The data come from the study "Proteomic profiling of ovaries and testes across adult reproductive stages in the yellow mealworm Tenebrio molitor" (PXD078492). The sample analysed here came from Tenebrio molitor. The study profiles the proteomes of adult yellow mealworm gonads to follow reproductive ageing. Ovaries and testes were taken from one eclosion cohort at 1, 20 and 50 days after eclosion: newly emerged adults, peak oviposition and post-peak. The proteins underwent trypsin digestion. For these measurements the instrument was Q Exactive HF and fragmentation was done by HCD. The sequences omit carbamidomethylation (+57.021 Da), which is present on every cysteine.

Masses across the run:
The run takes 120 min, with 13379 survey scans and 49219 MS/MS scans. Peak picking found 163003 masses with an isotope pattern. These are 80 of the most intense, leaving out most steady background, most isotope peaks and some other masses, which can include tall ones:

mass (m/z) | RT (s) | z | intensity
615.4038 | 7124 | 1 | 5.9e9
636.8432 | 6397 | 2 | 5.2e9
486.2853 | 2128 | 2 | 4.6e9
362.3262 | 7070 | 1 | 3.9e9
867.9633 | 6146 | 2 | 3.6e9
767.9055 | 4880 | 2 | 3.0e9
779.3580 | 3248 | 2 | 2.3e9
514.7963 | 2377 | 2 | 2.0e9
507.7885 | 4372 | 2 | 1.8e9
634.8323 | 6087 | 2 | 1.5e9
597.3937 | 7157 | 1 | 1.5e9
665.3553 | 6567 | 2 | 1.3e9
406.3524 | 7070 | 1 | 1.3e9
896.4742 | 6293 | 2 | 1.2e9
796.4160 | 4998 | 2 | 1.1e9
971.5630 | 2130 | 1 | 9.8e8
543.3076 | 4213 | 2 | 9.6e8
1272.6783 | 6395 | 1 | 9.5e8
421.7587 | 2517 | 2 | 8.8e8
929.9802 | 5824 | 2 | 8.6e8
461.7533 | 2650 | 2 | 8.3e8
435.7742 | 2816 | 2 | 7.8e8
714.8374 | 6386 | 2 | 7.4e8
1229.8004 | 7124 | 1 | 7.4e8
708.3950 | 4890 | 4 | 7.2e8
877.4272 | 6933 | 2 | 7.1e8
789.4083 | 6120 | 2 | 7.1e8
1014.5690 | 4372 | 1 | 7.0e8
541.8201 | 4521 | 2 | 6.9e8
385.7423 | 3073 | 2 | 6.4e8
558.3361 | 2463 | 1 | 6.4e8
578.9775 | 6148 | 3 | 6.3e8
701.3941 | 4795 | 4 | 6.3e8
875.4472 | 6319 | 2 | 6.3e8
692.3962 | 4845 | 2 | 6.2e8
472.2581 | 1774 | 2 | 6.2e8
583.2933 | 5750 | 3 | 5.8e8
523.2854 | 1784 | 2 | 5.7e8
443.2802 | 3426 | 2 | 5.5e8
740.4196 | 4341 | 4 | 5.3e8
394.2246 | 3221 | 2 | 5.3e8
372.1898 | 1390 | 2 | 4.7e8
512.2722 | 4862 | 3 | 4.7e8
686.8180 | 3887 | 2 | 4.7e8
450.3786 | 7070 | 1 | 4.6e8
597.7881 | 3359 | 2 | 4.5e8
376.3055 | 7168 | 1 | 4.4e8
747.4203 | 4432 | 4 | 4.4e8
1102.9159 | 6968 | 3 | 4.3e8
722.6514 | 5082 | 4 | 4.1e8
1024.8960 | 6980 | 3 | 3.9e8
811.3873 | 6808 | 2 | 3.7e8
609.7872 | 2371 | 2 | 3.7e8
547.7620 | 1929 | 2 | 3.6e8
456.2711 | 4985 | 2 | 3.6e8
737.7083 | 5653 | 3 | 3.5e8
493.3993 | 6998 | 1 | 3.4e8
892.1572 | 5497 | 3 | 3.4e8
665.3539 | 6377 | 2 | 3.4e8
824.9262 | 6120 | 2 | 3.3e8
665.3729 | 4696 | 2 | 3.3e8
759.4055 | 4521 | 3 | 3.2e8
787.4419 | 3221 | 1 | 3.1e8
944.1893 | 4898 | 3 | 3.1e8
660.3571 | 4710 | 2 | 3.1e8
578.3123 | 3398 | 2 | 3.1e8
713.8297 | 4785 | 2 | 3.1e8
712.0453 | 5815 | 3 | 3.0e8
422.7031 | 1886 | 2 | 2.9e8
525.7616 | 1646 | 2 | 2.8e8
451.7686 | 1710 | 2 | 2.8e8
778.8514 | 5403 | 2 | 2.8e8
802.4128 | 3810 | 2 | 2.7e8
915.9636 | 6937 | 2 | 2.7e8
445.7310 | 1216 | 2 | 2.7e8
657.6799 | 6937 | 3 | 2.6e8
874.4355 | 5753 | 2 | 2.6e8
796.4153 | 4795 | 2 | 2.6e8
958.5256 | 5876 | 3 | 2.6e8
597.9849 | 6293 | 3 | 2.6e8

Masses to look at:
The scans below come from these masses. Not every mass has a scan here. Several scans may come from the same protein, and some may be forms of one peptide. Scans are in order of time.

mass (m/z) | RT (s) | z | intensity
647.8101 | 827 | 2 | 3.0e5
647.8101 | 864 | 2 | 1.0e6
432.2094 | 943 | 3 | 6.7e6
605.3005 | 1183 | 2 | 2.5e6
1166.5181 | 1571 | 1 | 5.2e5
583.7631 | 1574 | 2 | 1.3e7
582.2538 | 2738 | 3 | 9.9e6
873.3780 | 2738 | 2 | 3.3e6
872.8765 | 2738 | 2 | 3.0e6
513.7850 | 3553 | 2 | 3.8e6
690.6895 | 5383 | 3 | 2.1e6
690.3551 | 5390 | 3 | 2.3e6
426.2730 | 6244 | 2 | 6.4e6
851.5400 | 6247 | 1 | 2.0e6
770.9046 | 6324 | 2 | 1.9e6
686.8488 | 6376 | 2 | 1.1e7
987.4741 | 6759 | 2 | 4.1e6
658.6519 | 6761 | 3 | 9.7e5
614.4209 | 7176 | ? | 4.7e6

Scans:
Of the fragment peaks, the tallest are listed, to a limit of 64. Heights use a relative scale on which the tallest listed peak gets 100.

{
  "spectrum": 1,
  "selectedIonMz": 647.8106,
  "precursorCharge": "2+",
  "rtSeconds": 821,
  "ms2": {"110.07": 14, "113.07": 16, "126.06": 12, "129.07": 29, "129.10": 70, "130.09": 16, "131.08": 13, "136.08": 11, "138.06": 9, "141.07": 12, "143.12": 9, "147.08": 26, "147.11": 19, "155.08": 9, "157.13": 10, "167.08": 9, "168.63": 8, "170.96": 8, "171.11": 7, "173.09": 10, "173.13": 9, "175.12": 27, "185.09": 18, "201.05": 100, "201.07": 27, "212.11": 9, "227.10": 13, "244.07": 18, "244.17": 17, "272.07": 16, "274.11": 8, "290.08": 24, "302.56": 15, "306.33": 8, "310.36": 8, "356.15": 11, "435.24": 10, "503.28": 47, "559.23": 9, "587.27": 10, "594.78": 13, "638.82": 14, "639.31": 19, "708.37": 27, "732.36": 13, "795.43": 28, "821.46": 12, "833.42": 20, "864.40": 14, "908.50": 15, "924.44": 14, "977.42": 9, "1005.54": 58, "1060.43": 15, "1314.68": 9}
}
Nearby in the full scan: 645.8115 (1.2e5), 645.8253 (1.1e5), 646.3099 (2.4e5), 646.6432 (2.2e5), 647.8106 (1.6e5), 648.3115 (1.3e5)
Potential peptides:
* ECPSLTTACKK (99%)
From: Uncharacterized protein (GEV33_005744, A0A8J6LCC4)
Fragment annotation:
y1-H2O: 129.10
y9: 1005.54
y9(2+): 503.28
y6: 708.37
b2: 290.08
y1: 147.11
y1-NH3: 130.09
b2-H2O: 272.07
y8: 908.50
y7: 821.46
y3: 435.24

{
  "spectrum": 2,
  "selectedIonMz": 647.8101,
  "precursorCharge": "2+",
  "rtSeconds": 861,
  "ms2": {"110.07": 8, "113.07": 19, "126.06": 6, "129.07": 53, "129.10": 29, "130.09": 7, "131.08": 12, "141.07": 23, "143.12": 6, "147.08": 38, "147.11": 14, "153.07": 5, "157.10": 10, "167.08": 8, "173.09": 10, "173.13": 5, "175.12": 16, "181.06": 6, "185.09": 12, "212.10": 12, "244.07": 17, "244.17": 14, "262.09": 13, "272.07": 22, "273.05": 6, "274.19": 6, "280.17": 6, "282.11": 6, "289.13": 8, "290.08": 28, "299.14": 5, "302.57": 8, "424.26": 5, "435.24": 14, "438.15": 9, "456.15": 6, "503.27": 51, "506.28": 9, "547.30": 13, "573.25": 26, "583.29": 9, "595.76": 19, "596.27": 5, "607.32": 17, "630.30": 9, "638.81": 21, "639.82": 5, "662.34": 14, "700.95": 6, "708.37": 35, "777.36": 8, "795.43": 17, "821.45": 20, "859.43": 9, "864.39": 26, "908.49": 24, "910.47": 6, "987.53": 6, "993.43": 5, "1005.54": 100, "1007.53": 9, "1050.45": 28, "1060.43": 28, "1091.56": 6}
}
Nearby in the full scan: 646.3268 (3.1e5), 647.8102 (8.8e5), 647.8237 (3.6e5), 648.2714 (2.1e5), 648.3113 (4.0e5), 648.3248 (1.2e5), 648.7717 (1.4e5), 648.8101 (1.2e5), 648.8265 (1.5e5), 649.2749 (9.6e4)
The same precursor as scan 1. Recurring here: that scan's b2, y1, y3, y6, y7, y8, y9 and y9(2+).
Potential peptides:
* ECPSLTTACKK (99%)
From: Uncharacterized protein (GEV33_005744, A0A8J6LCC4)
Fragment annotation:
y9: 1005.54
y9(2+): 503.27
y6: 708.37
y1-H2O: 129.10
b2: 290.08
y8: 908.49
b2-H2O: 272.07
p-H2O(2+): 638.81
y7: 821.45
y5: 607.32
y3: 435.24
y1: 147.11
a2: 262.09
y10(2+): 583.29
y4: 506.28
y1-NH3: 130.09
b4-H2O: 456.15
y9-H2O: 987.53

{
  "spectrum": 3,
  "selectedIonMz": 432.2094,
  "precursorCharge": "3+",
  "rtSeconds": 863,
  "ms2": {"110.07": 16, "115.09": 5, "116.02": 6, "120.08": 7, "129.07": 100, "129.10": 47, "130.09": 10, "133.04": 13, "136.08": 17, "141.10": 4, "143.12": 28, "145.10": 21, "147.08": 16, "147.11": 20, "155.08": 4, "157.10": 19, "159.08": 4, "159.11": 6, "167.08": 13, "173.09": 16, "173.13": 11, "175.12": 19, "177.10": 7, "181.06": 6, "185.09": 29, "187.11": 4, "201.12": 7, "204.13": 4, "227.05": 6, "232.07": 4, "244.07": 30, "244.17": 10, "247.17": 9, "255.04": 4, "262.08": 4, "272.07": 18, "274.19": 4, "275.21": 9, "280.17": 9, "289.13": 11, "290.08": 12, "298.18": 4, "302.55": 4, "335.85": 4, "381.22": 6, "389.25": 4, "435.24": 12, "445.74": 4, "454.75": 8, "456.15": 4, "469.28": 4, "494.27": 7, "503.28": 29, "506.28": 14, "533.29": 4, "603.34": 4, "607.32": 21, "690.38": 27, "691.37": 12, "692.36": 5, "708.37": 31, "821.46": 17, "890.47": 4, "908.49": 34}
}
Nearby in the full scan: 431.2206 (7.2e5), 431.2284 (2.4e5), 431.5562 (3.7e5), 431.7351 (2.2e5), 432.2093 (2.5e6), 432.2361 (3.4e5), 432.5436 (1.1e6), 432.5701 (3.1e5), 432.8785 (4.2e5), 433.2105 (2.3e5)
Same neutral mass as scan 1, in a different charge state. The peaks in common include scan 1's b2, y1, y3, y6, y7, y8 and y9(2+).
Potential peptides:
* ECPSLTTACKK (99%)
From: Uncharacterized protein (GEV33_005744, A0A8J6LCC4)
Fragment annotation:
y1-H2O: 129.10
y8: 908.49
y6: 708.37
y9(2+): 503.28
y5: 607.32
y1: 147.11
b2-H2O: 272.07
y7: 821.46
y4: 506.28
imm(C(cam)): 133.04
b2: 290.08
y3: 435.24
y1-NH3: 130.09
y2: 275.21
internal PSL-H2O: 280.17
y8(2+): 454.75
y9-H2O(2+): 494.27
y8-H2O: 890.47
y9(3+): 335.85
internal PSL: 298.18
y8-H2O(2+): 445.74
a2: 262.08
b4-H2O: 456.15

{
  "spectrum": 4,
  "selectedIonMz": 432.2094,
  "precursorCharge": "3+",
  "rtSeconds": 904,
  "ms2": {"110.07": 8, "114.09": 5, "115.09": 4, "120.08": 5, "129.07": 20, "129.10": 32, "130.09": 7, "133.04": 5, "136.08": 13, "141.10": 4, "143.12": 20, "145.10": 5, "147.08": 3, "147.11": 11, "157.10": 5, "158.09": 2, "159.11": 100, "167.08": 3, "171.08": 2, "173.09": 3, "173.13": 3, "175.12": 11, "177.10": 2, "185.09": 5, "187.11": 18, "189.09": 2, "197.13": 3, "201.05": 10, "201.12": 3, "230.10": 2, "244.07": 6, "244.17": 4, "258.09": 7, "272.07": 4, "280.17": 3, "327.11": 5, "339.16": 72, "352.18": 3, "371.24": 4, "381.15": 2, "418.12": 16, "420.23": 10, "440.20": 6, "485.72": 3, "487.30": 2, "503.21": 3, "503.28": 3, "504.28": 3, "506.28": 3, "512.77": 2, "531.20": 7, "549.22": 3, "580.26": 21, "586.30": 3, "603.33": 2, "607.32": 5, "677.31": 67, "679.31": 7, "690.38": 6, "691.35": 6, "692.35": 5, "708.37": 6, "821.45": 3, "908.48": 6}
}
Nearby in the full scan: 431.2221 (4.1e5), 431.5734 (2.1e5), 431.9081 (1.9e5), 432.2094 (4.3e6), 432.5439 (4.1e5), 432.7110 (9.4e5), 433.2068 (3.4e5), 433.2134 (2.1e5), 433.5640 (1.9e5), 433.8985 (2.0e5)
The same precursor as scan 3. Recurring here: that scan's y1, y4, y5, y6, y7, y8 and y9(2+).
Potential peptides:
* ECPSLTTACKK (90%)
From: Uncharacterized protein (GEV33_005744, A0A8J6LCC4)
Fragment annotation:
y1-H2O: 129.10
y1: 147.11
y1-NH3: 130.09
y6: 708.37
y6-NH3: 691.35
y8: 908.48
imm(C(cam)): 133.04
y5: 607.32
b2-H2O: 272.07
y4: 506.28
y7: 821.45
y9(2+): 503.28

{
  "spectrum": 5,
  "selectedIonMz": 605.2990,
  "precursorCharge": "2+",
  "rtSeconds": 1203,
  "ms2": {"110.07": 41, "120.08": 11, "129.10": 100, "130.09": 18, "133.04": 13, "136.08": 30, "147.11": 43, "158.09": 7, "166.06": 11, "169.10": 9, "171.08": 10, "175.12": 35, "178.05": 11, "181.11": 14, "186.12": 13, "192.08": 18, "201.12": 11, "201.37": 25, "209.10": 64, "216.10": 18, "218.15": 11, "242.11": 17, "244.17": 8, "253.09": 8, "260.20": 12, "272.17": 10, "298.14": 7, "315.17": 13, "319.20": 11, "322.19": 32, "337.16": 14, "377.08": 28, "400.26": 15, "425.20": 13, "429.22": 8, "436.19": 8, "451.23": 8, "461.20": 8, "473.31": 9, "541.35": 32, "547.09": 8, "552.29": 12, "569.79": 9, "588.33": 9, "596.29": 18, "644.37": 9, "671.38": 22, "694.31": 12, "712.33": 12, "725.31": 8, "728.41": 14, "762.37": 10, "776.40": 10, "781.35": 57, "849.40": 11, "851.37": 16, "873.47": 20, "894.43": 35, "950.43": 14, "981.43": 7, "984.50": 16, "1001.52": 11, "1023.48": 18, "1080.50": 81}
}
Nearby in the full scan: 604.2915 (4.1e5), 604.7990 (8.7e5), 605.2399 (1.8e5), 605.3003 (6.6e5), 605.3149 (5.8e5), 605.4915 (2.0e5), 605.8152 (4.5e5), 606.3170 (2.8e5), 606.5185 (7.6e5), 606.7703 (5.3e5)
Potential peptides:
* STAVHYICEK picked at isotope +2 (60%)
From: Group XV phospholipase A2 (GEV33_006809, A0A8J6HBX1), if the peptide is right
Fragment annotation:
y1-H2O: 129.10
y1: 147.11
imm(H): 110.07
imm(Y): 136.08
y1-NH3: 130.09
b3-H2O: 242.11
imm(C(cam)): 133.04
y6(2+): 425.20
y5: 712.33
y6: 849.40
b2-H2O: 171.08
y3: 436.19

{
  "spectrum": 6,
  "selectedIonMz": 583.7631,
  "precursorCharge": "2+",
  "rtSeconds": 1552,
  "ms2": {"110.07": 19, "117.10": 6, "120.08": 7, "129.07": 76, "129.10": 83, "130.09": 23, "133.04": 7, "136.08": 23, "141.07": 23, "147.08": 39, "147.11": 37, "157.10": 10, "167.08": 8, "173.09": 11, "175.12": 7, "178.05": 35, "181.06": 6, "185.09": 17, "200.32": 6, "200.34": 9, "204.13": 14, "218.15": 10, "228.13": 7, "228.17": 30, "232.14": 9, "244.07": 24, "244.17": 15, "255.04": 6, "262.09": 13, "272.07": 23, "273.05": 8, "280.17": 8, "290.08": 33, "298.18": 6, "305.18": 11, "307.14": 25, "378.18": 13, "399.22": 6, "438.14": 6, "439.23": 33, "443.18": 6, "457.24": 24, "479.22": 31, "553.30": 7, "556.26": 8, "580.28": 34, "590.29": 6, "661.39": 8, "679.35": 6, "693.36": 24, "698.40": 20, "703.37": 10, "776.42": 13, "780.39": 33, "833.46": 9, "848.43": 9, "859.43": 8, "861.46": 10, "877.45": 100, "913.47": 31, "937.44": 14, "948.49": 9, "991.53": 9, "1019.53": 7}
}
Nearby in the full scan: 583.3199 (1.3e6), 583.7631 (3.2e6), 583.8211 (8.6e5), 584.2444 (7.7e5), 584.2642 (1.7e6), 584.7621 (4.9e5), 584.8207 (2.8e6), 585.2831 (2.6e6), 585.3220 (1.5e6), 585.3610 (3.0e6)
Against scan 2, this peptide measures about 128.09 Da lighter. Recurring here: scan 2's b2 and y1. Moved by the same mass: scan 2's y3 to 307.14 (y2 here), y4 to 378.18 (y3 here), y5 to 479.22 (y4 here), y6 to 580.28 (y5 here), y7 to 693.36 (y6 here).
Potential peptides:
* ECPSLTTACK (99%)
From: Uncharacterized protein (GEV33_005744, A0A8J6LCC4)
Fragment annotation:
y8: 877.45
y1-H2O: 129.10
y1: 147.11
y5: 580.28
y8(2+): 439.23
y7: 780.39
b2: 290.08
y4: 479.22
y2: 307.14
y6: 693.36
b2-H2O: 272.07
y1-NH3: 130.09
y3: 378.18
a2: 262.09
internal PSL-H2O: 280.17
y8-H2O: 859.43
imm(C(cam)): 133.04
internal PSL: 298.18
internal PSLT: 399.22

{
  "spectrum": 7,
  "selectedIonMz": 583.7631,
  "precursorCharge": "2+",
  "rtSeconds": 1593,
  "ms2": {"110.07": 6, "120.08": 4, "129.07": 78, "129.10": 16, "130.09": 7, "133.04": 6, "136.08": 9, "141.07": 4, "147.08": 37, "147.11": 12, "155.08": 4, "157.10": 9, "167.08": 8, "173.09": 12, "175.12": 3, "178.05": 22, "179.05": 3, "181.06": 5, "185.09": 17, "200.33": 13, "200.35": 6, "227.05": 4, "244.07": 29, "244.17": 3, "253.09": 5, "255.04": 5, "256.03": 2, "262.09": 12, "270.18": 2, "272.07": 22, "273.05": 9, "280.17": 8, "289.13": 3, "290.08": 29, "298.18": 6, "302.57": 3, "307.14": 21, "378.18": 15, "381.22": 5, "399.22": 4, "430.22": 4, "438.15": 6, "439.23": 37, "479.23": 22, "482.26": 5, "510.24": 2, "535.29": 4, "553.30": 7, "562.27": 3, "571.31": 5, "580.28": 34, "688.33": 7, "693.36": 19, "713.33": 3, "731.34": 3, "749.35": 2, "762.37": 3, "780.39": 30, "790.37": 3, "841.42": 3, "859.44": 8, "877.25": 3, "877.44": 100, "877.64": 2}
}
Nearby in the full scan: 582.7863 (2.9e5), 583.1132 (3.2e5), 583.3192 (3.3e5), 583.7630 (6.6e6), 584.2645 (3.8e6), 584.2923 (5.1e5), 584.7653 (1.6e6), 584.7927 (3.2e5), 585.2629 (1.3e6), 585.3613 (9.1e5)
The same precursor as scan 6. The peaks in common include scan 6's y2, y3, y4, y5, y6, y7, y8 and y8(2+).
Potential peptides:
* ECPSLTTACK (99%)
From: Uncharacterized protein (GEV33_005744, A0A8J6LCC4)
Fragment annotation:
y8: 877.44
y8(2+): 439.23
y5: 580.28
y7: 780.39
b2: 290.08
y4: 479.23
b2-H2O: 272.07
y2: 307.14
y6: 693.36
internal PS: 185.09
y1-H2O: 129.10
y3: 378.18
a2: 262.09
y1: 147.11
internal TA: 173.09
internal PS-CO: 157.10
y8-H2O: 859.44
internal PS-H2O: 167.08
internal PSL-H2O: 280.17
y1-NH3: 130.09
imm(C(cam)): 133.04
internal PSL: 298.18
internal PSLTTA: 571.31
internal PSLT: 399.22
internal TA-H2O: 155.08
y8-H2O(2+): 430.22
y7-H2O: 762.37
y5-H2O: 562.27
y2-H2O: 289.13
y9-H2O(2+): 510.24

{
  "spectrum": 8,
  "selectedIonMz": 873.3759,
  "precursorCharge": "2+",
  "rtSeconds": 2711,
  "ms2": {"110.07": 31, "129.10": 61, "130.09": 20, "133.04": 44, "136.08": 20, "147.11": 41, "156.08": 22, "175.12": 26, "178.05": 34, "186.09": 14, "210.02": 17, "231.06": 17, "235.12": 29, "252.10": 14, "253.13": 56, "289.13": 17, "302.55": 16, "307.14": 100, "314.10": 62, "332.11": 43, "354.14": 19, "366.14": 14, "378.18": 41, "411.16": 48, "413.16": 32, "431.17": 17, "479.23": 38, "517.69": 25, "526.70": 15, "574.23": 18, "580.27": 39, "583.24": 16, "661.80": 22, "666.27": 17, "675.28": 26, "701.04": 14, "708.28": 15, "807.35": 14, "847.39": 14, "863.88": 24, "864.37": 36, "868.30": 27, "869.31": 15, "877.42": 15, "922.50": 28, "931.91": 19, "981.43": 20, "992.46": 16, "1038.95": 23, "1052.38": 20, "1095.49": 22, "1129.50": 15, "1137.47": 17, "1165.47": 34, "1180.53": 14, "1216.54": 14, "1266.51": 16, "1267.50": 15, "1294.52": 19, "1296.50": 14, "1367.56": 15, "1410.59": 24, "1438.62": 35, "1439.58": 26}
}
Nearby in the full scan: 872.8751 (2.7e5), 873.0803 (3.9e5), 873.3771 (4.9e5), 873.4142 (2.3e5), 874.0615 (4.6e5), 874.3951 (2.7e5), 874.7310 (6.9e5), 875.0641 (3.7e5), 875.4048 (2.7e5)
Potential peptides:
* CFDRECPSLTTACK picked at isotope +1 (99%)
From: Uncharacterized protein (GEV33_005744, A0A8J6LCC4)
Fragment annotation:
y2: 307.14
y1-H2O: 129.10
a1: 133.04
y1: 147.11
y3: 378.18
y5: 580.27
y4: 479.23
p-NH3(2+): 864.37
b12: 1438.62
b9: 1165.47
b6: 868.30
b11-H2O(2+): 675.28
b8-H2O(2+): 517.69
y11(2+): 661.80
y1-NH3: 130.09
b8: 1052.38
b9-H2O(2+): 574.23
a9: 1137.47
y2-H2O: 289.13
b9(2+): 583.24
b10: 1266.51
b5: 708.28
b8(2+): 526.70
b11: 1367.56

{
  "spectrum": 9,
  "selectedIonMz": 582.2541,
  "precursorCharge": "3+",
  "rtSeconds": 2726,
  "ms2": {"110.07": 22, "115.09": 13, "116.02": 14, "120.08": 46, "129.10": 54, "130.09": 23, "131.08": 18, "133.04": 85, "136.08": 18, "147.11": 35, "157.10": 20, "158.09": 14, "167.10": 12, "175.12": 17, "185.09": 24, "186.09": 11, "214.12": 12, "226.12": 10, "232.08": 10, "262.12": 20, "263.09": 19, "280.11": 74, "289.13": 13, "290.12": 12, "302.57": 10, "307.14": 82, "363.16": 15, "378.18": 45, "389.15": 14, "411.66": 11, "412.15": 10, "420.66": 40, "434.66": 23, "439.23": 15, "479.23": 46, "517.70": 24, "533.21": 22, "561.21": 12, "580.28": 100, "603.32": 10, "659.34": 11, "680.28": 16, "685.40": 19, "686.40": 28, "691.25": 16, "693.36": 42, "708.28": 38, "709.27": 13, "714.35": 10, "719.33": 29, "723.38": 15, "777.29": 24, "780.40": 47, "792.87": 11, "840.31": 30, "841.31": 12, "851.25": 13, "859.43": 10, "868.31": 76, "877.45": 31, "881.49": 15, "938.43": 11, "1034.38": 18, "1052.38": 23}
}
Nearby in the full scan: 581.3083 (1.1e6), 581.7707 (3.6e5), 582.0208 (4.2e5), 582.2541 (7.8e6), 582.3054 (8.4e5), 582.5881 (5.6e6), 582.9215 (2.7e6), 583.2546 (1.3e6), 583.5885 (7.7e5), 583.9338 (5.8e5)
Relative to scan 6, this peptide measures about 578.23 Da heavier. Recurring here: scan 6's y2, y3, y4, y5, y6, y7, y8 and y8(2+). Shifted by that mass: that scan's b2 to 868.31 (b6 here).
Potential peptides:
* CFDRECPSLTTACK (99%)
From: Uncharacterized protein (GEV33_005744, A0A8J6LCC4)
Fragment annotation:
y5: 580.28
a1: 133.04
y2: 307.14
b6: 868.31
a2: 280.11
y1-H2O: 129.10
y7: 780.40
imm(F): 120.08
y4: 479.23
y3: 378.18
y6: 693.36
b5: 708.28
y1: 147.11
y8: 877.45
a6: 840.31
y12(2+): 719.33
internal PS: 185.09
b8-H2O(2+): 517.70
b6(2+): 434.66
y1-NH3: 130.09
b8: 1052.38
internal PS-CO: 157.10
b8-H2O: 1034.38
b5-NH3: 691.25
a5: 680.28
y8(2+): 439.23
y2-H2O: 289.13
internal DREC: 561.21
y13(2+): 792.87
y8-H2O: 859.43
internal AC: 232.08

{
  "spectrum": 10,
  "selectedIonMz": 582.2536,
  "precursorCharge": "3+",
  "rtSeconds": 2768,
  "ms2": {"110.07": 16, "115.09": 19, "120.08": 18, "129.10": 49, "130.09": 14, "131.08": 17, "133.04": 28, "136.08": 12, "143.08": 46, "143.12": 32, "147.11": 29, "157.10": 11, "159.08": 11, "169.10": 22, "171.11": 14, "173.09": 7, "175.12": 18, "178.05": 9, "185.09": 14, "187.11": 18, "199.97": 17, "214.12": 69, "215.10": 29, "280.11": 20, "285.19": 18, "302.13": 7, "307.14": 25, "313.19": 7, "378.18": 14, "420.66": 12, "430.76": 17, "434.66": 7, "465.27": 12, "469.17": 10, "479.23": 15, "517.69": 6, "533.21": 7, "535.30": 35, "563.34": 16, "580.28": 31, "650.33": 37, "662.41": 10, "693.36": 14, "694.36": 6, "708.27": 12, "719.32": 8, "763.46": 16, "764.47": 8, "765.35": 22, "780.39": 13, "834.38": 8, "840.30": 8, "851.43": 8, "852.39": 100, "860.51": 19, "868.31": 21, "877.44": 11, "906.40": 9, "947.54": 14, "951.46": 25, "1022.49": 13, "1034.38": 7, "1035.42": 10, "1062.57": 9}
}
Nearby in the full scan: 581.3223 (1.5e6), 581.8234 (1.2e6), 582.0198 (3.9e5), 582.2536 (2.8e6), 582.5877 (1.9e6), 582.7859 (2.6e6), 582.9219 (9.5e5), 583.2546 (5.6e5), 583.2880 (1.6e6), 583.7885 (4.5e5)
Same precursor as scan 9. Recurring here: that scan's y2, y3, y4, y5, y6, y7, y8 and y12(2+).
Potential peptides:
* CFDRECPSLTTACK (99%)
From: Uncharacterized protein (GEV33_005744, A0A8J6LCC4)
Fragment annotation:
y1-H2O: 129.10
y5: 580.28
y1: 147.11
a1: 133.04
y2: 307.14
b6: 868.31
a2: 280.11
imm(F): 120.08
y4: 479.23
y1-NH3: 130.09
y3: 378.18
y6: 693.36
y7: 780.39
b5: 708.27
y8: 877.44
y12(2+): 719.32
b8-H2O: 1034.38
b6(2+): 434.66
b8-H2O(2+): 517.69

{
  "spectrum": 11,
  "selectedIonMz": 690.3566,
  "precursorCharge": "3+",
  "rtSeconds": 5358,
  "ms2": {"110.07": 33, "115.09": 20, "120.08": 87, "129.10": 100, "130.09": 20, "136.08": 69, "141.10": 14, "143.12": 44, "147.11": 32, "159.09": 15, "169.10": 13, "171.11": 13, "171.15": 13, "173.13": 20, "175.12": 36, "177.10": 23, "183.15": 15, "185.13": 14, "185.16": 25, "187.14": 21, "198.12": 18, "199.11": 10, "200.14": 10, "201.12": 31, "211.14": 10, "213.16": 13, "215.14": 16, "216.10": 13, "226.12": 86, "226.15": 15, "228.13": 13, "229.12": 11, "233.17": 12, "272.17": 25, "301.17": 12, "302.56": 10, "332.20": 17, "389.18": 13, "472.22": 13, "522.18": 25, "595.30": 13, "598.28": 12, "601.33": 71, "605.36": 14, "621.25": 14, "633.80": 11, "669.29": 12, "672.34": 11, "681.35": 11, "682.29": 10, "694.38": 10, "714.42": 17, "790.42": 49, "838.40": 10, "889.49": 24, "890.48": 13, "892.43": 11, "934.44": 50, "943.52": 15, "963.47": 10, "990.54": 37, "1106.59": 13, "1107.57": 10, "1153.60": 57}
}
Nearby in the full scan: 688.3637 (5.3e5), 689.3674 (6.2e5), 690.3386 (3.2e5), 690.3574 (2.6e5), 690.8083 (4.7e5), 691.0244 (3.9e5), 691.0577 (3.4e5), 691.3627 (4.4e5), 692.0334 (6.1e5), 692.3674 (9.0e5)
Potential peptides:
* APGVEVHCLYGTAIPTVER (90%)
From: Group XV phospholipase A2 (GEV33_006809, A0A8J6HBX1)
Fragment annotation:
b3: 226.12
y5: 601.33
imm(Y): 136.08
y1: 175.12
imm(H): 110.07
a3: 198.12
y6: 714.42
y9: 943.52
a2: 141.10
y10: 1106.59
b2: 169.10
y5(2+): 301.17
b12-H2O(2+): 633.80
y12-H2O(2+): 681.35
b7-H2O: 672.34
b9: 963.47

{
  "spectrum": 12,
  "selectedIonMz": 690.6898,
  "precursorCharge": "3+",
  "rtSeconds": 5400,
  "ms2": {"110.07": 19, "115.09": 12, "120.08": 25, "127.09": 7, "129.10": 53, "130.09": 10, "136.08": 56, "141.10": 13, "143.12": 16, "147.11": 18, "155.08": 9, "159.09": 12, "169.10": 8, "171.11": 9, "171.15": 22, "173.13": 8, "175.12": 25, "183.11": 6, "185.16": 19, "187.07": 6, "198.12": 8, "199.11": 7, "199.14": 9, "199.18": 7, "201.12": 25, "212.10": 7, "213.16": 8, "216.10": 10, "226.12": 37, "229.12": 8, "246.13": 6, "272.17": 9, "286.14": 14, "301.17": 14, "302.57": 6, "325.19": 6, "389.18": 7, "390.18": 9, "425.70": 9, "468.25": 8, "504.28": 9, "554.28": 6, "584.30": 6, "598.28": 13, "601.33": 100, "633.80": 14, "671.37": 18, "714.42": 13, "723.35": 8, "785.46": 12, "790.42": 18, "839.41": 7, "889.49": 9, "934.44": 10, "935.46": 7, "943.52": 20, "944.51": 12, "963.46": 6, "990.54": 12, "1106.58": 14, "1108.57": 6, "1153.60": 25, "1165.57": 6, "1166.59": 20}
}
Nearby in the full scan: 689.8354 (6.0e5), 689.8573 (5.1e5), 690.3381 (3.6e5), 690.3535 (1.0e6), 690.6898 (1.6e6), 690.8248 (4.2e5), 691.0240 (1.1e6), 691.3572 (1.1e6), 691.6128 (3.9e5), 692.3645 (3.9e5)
Potential peptides:
* APGVEVHCLYGTAIPTVER picked at isotope +1 (99%)
From: Group XV phospholipase A2 (GEV33_006809, A0A8J6HBX1)
Fragment annotation:
y5: 601.33
imm(Y): 136.08
b3: 226.12
y1: 175.12
internal TV: 201.12
y9: 943.52
imm(H): 110.07
internal GVE: 286.14
y5(2+): 301.17
y10: 1106.58
b12-H2O(2+): 633.80
a2: 141.10
y6: 714.42
y7: 785.46
y4: 504.28
internal PT-CO: 171.11
b8(2+): 425.70
internal PG: 155.08
internal TV-CO: 173.13
b2: 169.10
a3: 198.12
internal VE: 229.12
internal PT: 199.11
internal PG-CO: 127.09
y5-NH3: 584.30
internal TV-H2O: 183.11
b9: 963.46
b4: 325.19

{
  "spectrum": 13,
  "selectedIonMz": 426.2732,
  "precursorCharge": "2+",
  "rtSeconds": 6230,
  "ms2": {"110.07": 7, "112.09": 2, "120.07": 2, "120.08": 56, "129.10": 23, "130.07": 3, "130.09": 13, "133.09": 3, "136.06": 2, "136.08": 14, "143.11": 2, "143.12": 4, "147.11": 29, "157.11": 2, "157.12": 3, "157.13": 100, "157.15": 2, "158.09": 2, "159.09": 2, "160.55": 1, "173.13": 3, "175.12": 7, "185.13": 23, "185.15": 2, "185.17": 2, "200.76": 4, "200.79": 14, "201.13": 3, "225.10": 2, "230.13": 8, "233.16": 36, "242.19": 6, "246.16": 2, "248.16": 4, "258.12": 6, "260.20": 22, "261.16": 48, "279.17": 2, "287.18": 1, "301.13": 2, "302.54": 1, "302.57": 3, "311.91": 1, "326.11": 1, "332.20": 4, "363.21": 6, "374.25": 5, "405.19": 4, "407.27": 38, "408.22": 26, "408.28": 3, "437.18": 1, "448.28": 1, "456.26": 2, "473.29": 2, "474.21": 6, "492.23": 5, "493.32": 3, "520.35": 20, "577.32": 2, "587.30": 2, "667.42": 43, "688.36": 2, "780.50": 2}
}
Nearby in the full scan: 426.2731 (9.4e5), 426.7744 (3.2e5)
Potential peptides:
* ALFIFLK (99%)
From: glutathione transferase (GSTt1, A0A077D019)
Fragment annotation:
a2: 157.13
imm(F): 120.08
internal LF: 261.16
y5: 667.42
y3: 407.27
internal LF-CO: 233.16
y1: 147.11
y1-H2O: 129.10
b2: 185.13
y2: 260.20
y4: 520.35
y1-NH3: 130.09
y2-H2O: 242.19
internal LFI: 374.25
b3: 332.20
y6: 780.50

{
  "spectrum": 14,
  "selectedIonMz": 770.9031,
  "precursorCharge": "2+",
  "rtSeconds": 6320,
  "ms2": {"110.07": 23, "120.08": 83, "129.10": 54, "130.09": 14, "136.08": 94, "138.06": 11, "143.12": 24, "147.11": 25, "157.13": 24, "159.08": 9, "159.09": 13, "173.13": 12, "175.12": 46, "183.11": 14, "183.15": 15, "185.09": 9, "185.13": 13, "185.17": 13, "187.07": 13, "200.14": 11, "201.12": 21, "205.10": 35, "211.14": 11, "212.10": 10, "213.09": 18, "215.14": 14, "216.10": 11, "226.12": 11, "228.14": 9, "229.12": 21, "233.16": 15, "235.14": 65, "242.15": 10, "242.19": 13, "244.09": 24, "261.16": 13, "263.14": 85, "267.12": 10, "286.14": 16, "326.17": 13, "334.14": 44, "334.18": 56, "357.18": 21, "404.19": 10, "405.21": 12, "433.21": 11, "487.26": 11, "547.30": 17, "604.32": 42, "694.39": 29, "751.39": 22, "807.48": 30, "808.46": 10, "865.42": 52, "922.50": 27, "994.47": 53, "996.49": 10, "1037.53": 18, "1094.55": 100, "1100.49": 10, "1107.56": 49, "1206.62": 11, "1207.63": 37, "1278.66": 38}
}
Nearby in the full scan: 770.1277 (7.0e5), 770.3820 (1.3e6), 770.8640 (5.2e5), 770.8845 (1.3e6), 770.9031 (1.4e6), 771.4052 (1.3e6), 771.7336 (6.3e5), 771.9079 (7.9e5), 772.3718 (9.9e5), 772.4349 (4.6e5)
Potential peptides:
* VYAIGDDLGSYVLR (99%)
From: Group XV phospholipase A2 (GEV33_006809, A0A8J6HBX1)
Fragment annotation:
y10: 1094.55
imm(Y): 136.08
b2: 263.14
a2: 235.14
b3: 334.18
y1: 175.12
y11(2+): 604.32
y12: 1278.66
y11: 1207.63
y7: 807.48
y6: 694.39
y8: 922.50
internal AI-CO: 157.13
internal DL-CO: 201.12
internal DL: 229.12
internal AIGD: 357.18
y9: 1037.53
internal IGD: 286.14
internal AI: 185.13
internal YAIG: 405.21
internal AIG: 242.15
Looks chimeric with: FGEVLENFGPQFR [z=2] - b2 205.10, b3 334.14, b4 433.21, y4 547.30, y6 751.39, y8 994.47, y9 1107.56

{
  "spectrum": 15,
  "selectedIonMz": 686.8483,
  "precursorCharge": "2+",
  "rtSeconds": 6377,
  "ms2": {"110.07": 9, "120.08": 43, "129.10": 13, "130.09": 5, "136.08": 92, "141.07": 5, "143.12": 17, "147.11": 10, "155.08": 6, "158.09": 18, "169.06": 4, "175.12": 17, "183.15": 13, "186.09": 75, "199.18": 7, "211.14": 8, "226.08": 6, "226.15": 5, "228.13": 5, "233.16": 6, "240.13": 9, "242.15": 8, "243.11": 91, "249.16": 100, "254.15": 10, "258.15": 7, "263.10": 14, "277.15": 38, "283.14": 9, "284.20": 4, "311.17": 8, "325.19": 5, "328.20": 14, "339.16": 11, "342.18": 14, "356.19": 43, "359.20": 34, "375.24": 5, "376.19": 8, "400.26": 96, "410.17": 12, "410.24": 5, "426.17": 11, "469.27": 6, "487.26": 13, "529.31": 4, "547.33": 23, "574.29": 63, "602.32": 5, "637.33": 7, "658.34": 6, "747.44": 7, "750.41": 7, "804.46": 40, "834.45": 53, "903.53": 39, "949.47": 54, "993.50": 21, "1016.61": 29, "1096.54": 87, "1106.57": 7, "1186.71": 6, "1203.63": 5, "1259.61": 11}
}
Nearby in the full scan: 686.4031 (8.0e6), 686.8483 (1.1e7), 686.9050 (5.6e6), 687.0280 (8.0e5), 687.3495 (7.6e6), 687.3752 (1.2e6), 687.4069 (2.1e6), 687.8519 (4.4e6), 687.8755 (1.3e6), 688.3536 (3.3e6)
Potential peptides:
* LYFDFLSQPSR (99%)
From: glutathione transferase (GSTt1, A0A077D019)
Fragment annotation:
a2: 249.16
imm(Y): 136.08
y9: 1096.54
y5: 574.29
y8: 949.47
y7: 834.45
imm(F): 120.08
b2: 277.15
y3: 359.20
y1-NH3: 158.09
y1: 175.12
internal FD: 263.10
y3-NH3: 342.18
y4: 487.26
internal FDF: 410.17
internal YFD: 426.17
y10: 1259.61
internal DFL: 376.19
Looks chimeric with: NAGLIVGSIFPGVK [z=2] - y1 147.11, b2 186.09, b3 243.11, b4 356.19, y4 400.26, y5 547.33, y7 747.44, y8 804.46, y9 903.53, y10 1016.61

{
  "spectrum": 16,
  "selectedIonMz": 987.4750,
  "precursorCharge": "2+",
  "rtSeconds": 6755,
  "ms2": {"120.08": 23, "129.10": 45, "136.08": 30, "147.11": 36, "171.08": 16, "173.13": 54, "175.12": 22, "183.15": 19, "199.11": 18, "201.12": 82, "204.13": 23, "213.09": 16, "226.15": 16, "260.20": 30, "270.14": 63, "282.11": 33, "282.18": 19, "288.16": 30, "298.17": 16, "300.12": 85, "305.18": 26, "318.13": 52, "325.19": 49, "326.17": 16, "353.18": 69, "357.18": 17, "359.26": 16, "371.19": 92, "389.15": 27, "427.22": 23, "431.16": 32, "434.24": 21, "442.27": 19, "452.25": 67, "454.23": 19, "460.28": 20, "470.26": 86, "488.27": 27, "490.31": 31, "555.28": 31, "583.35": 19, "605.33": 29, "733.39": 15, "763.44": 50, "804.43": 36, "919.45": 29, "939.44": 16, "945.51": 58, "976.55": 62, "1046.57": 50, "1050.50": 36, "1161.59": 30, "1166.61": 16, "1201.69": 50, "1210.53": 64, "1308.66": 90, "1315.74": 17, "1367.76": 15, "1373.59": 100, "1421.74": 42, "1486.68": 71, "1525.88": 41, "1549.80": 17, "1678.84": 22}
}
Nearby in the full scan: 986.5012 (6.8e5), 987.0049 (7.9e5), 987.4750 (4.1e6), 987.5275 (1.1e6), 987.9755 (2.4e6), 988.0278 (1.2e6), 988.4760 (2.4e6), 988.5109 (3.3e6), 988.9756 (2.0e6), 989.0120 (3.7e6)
Potential peptides:
* SLSTVIYCMDAQDMVLK (99%)
From: Uncharacterized protein (GEV33_005744, A0A8J6LCC4)
Fragment annotation:
y11: 1373.59
b4-H2O: 371.19
b5-H2O: 470.26
b2: 201.12
y12: 1486.68
y10: 1210.53
b3-H2O: 270.14
a2: 173.13
y1-H2O: 129.10
y1: 147.11
y9: 1050.50
y7: 804.43
y4: 490.31
imm(Y): 136.08
b3: 288.16
y2: 260.20
y8: 919.45
y5: 605.33
b5: 488.27
a5: 460.28
b6-H2O: 583.35
y3: 359.26
y6: 733.39

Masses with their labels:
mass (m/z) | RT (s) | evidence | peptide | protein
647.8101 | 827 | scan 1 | ECPSLTTACKK | Uncharacterized protein (A0A8J6LCC4)
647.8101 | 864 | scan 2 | ECPSLTTACKK | Uncharacterized protein (A0A8J6LCC4)
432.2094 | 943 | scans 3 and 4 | ECPSLTTACKK | Uncharacterized protein (A0A8J6LCC4)
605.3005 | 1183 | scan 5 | STAVHYICEK picked at isotope +2 (uncertain) | Group XV phospholipase A2 (A0A8J6HBX1), if the peptide is right
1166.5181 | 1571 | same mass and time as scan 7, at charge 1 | ECPSLTTACK | Uncharacterized protein (A0A8J6LCC4)
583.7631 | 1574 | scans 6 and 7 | ECPSLTTACK | Uncharacterized protein (A0A8J6LCC4)
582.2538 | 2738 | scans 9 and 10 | CFDRECPSLTTACK | Uncharacterized protein (A0A8J6LCC4)
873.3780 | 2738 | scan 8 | CFDRECPSLTTACK picked at isotope +1 | Uncharacterized protein (A0A8J6LCC4)
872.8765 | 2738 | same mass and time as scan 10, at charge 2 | CFDRECPSLTTACK | Uncharacterized protein (A0A8J6LCC4)
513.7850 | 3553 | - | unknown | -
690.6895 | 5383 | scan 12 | APGVEVHCLYGTAIPTVER picked at isotope +1 | Group XV phospholipase A2 (A0A8J6HBX1)
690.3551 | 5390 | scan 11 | APGVEVHCLYGTAIPTVER | Group XV phospholipase A2 (A0A8J6HBX1)
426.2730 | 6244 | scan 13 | ALFIFLK | GSTt1
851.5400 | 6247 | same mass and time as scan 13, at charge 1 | ALFIFLK | GSTt1
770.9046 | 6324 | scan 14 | VYAIGDDLGSYVLR | Group XV phospholipase A2 (A0A8J6HBX1)
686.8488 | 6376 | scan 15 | LYFDFLSQPSR | GSTt1
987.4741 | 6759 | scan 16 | SLSTVIYCMDAQDMVLK | Uncharacterized protein (A0A8J6LCC4)
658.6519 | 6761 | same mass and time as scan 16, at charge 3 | SLSTVIYCMDAQDMVLK | Uncharacterized protein (A0A8J6LCC4)
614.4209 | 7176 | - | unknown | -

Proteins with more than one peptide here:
- Scans 1, 2, 3, 4, 6, 7, 8, 9, 10 and 16: 4 peptides of Uncharacterized protein (GEV33_005744, A0A8J6LCC4). These scans cover residues 31-45 and 55-71 of its 126 residues.
- Scans 11, 12 and 14: 2 peptides of Group XV phospholipase A2 (GEV33_006809, A0A8J6HBX1). These scans cover residues 216-229 and 300-318 of its 392 residues. Scan 5 may belong here too.
- Scans 13 and 15: 2 peptides of glutathione transferase (GSTt1, A0A077D019). These scans cover residues 5-22 of its 226 residues.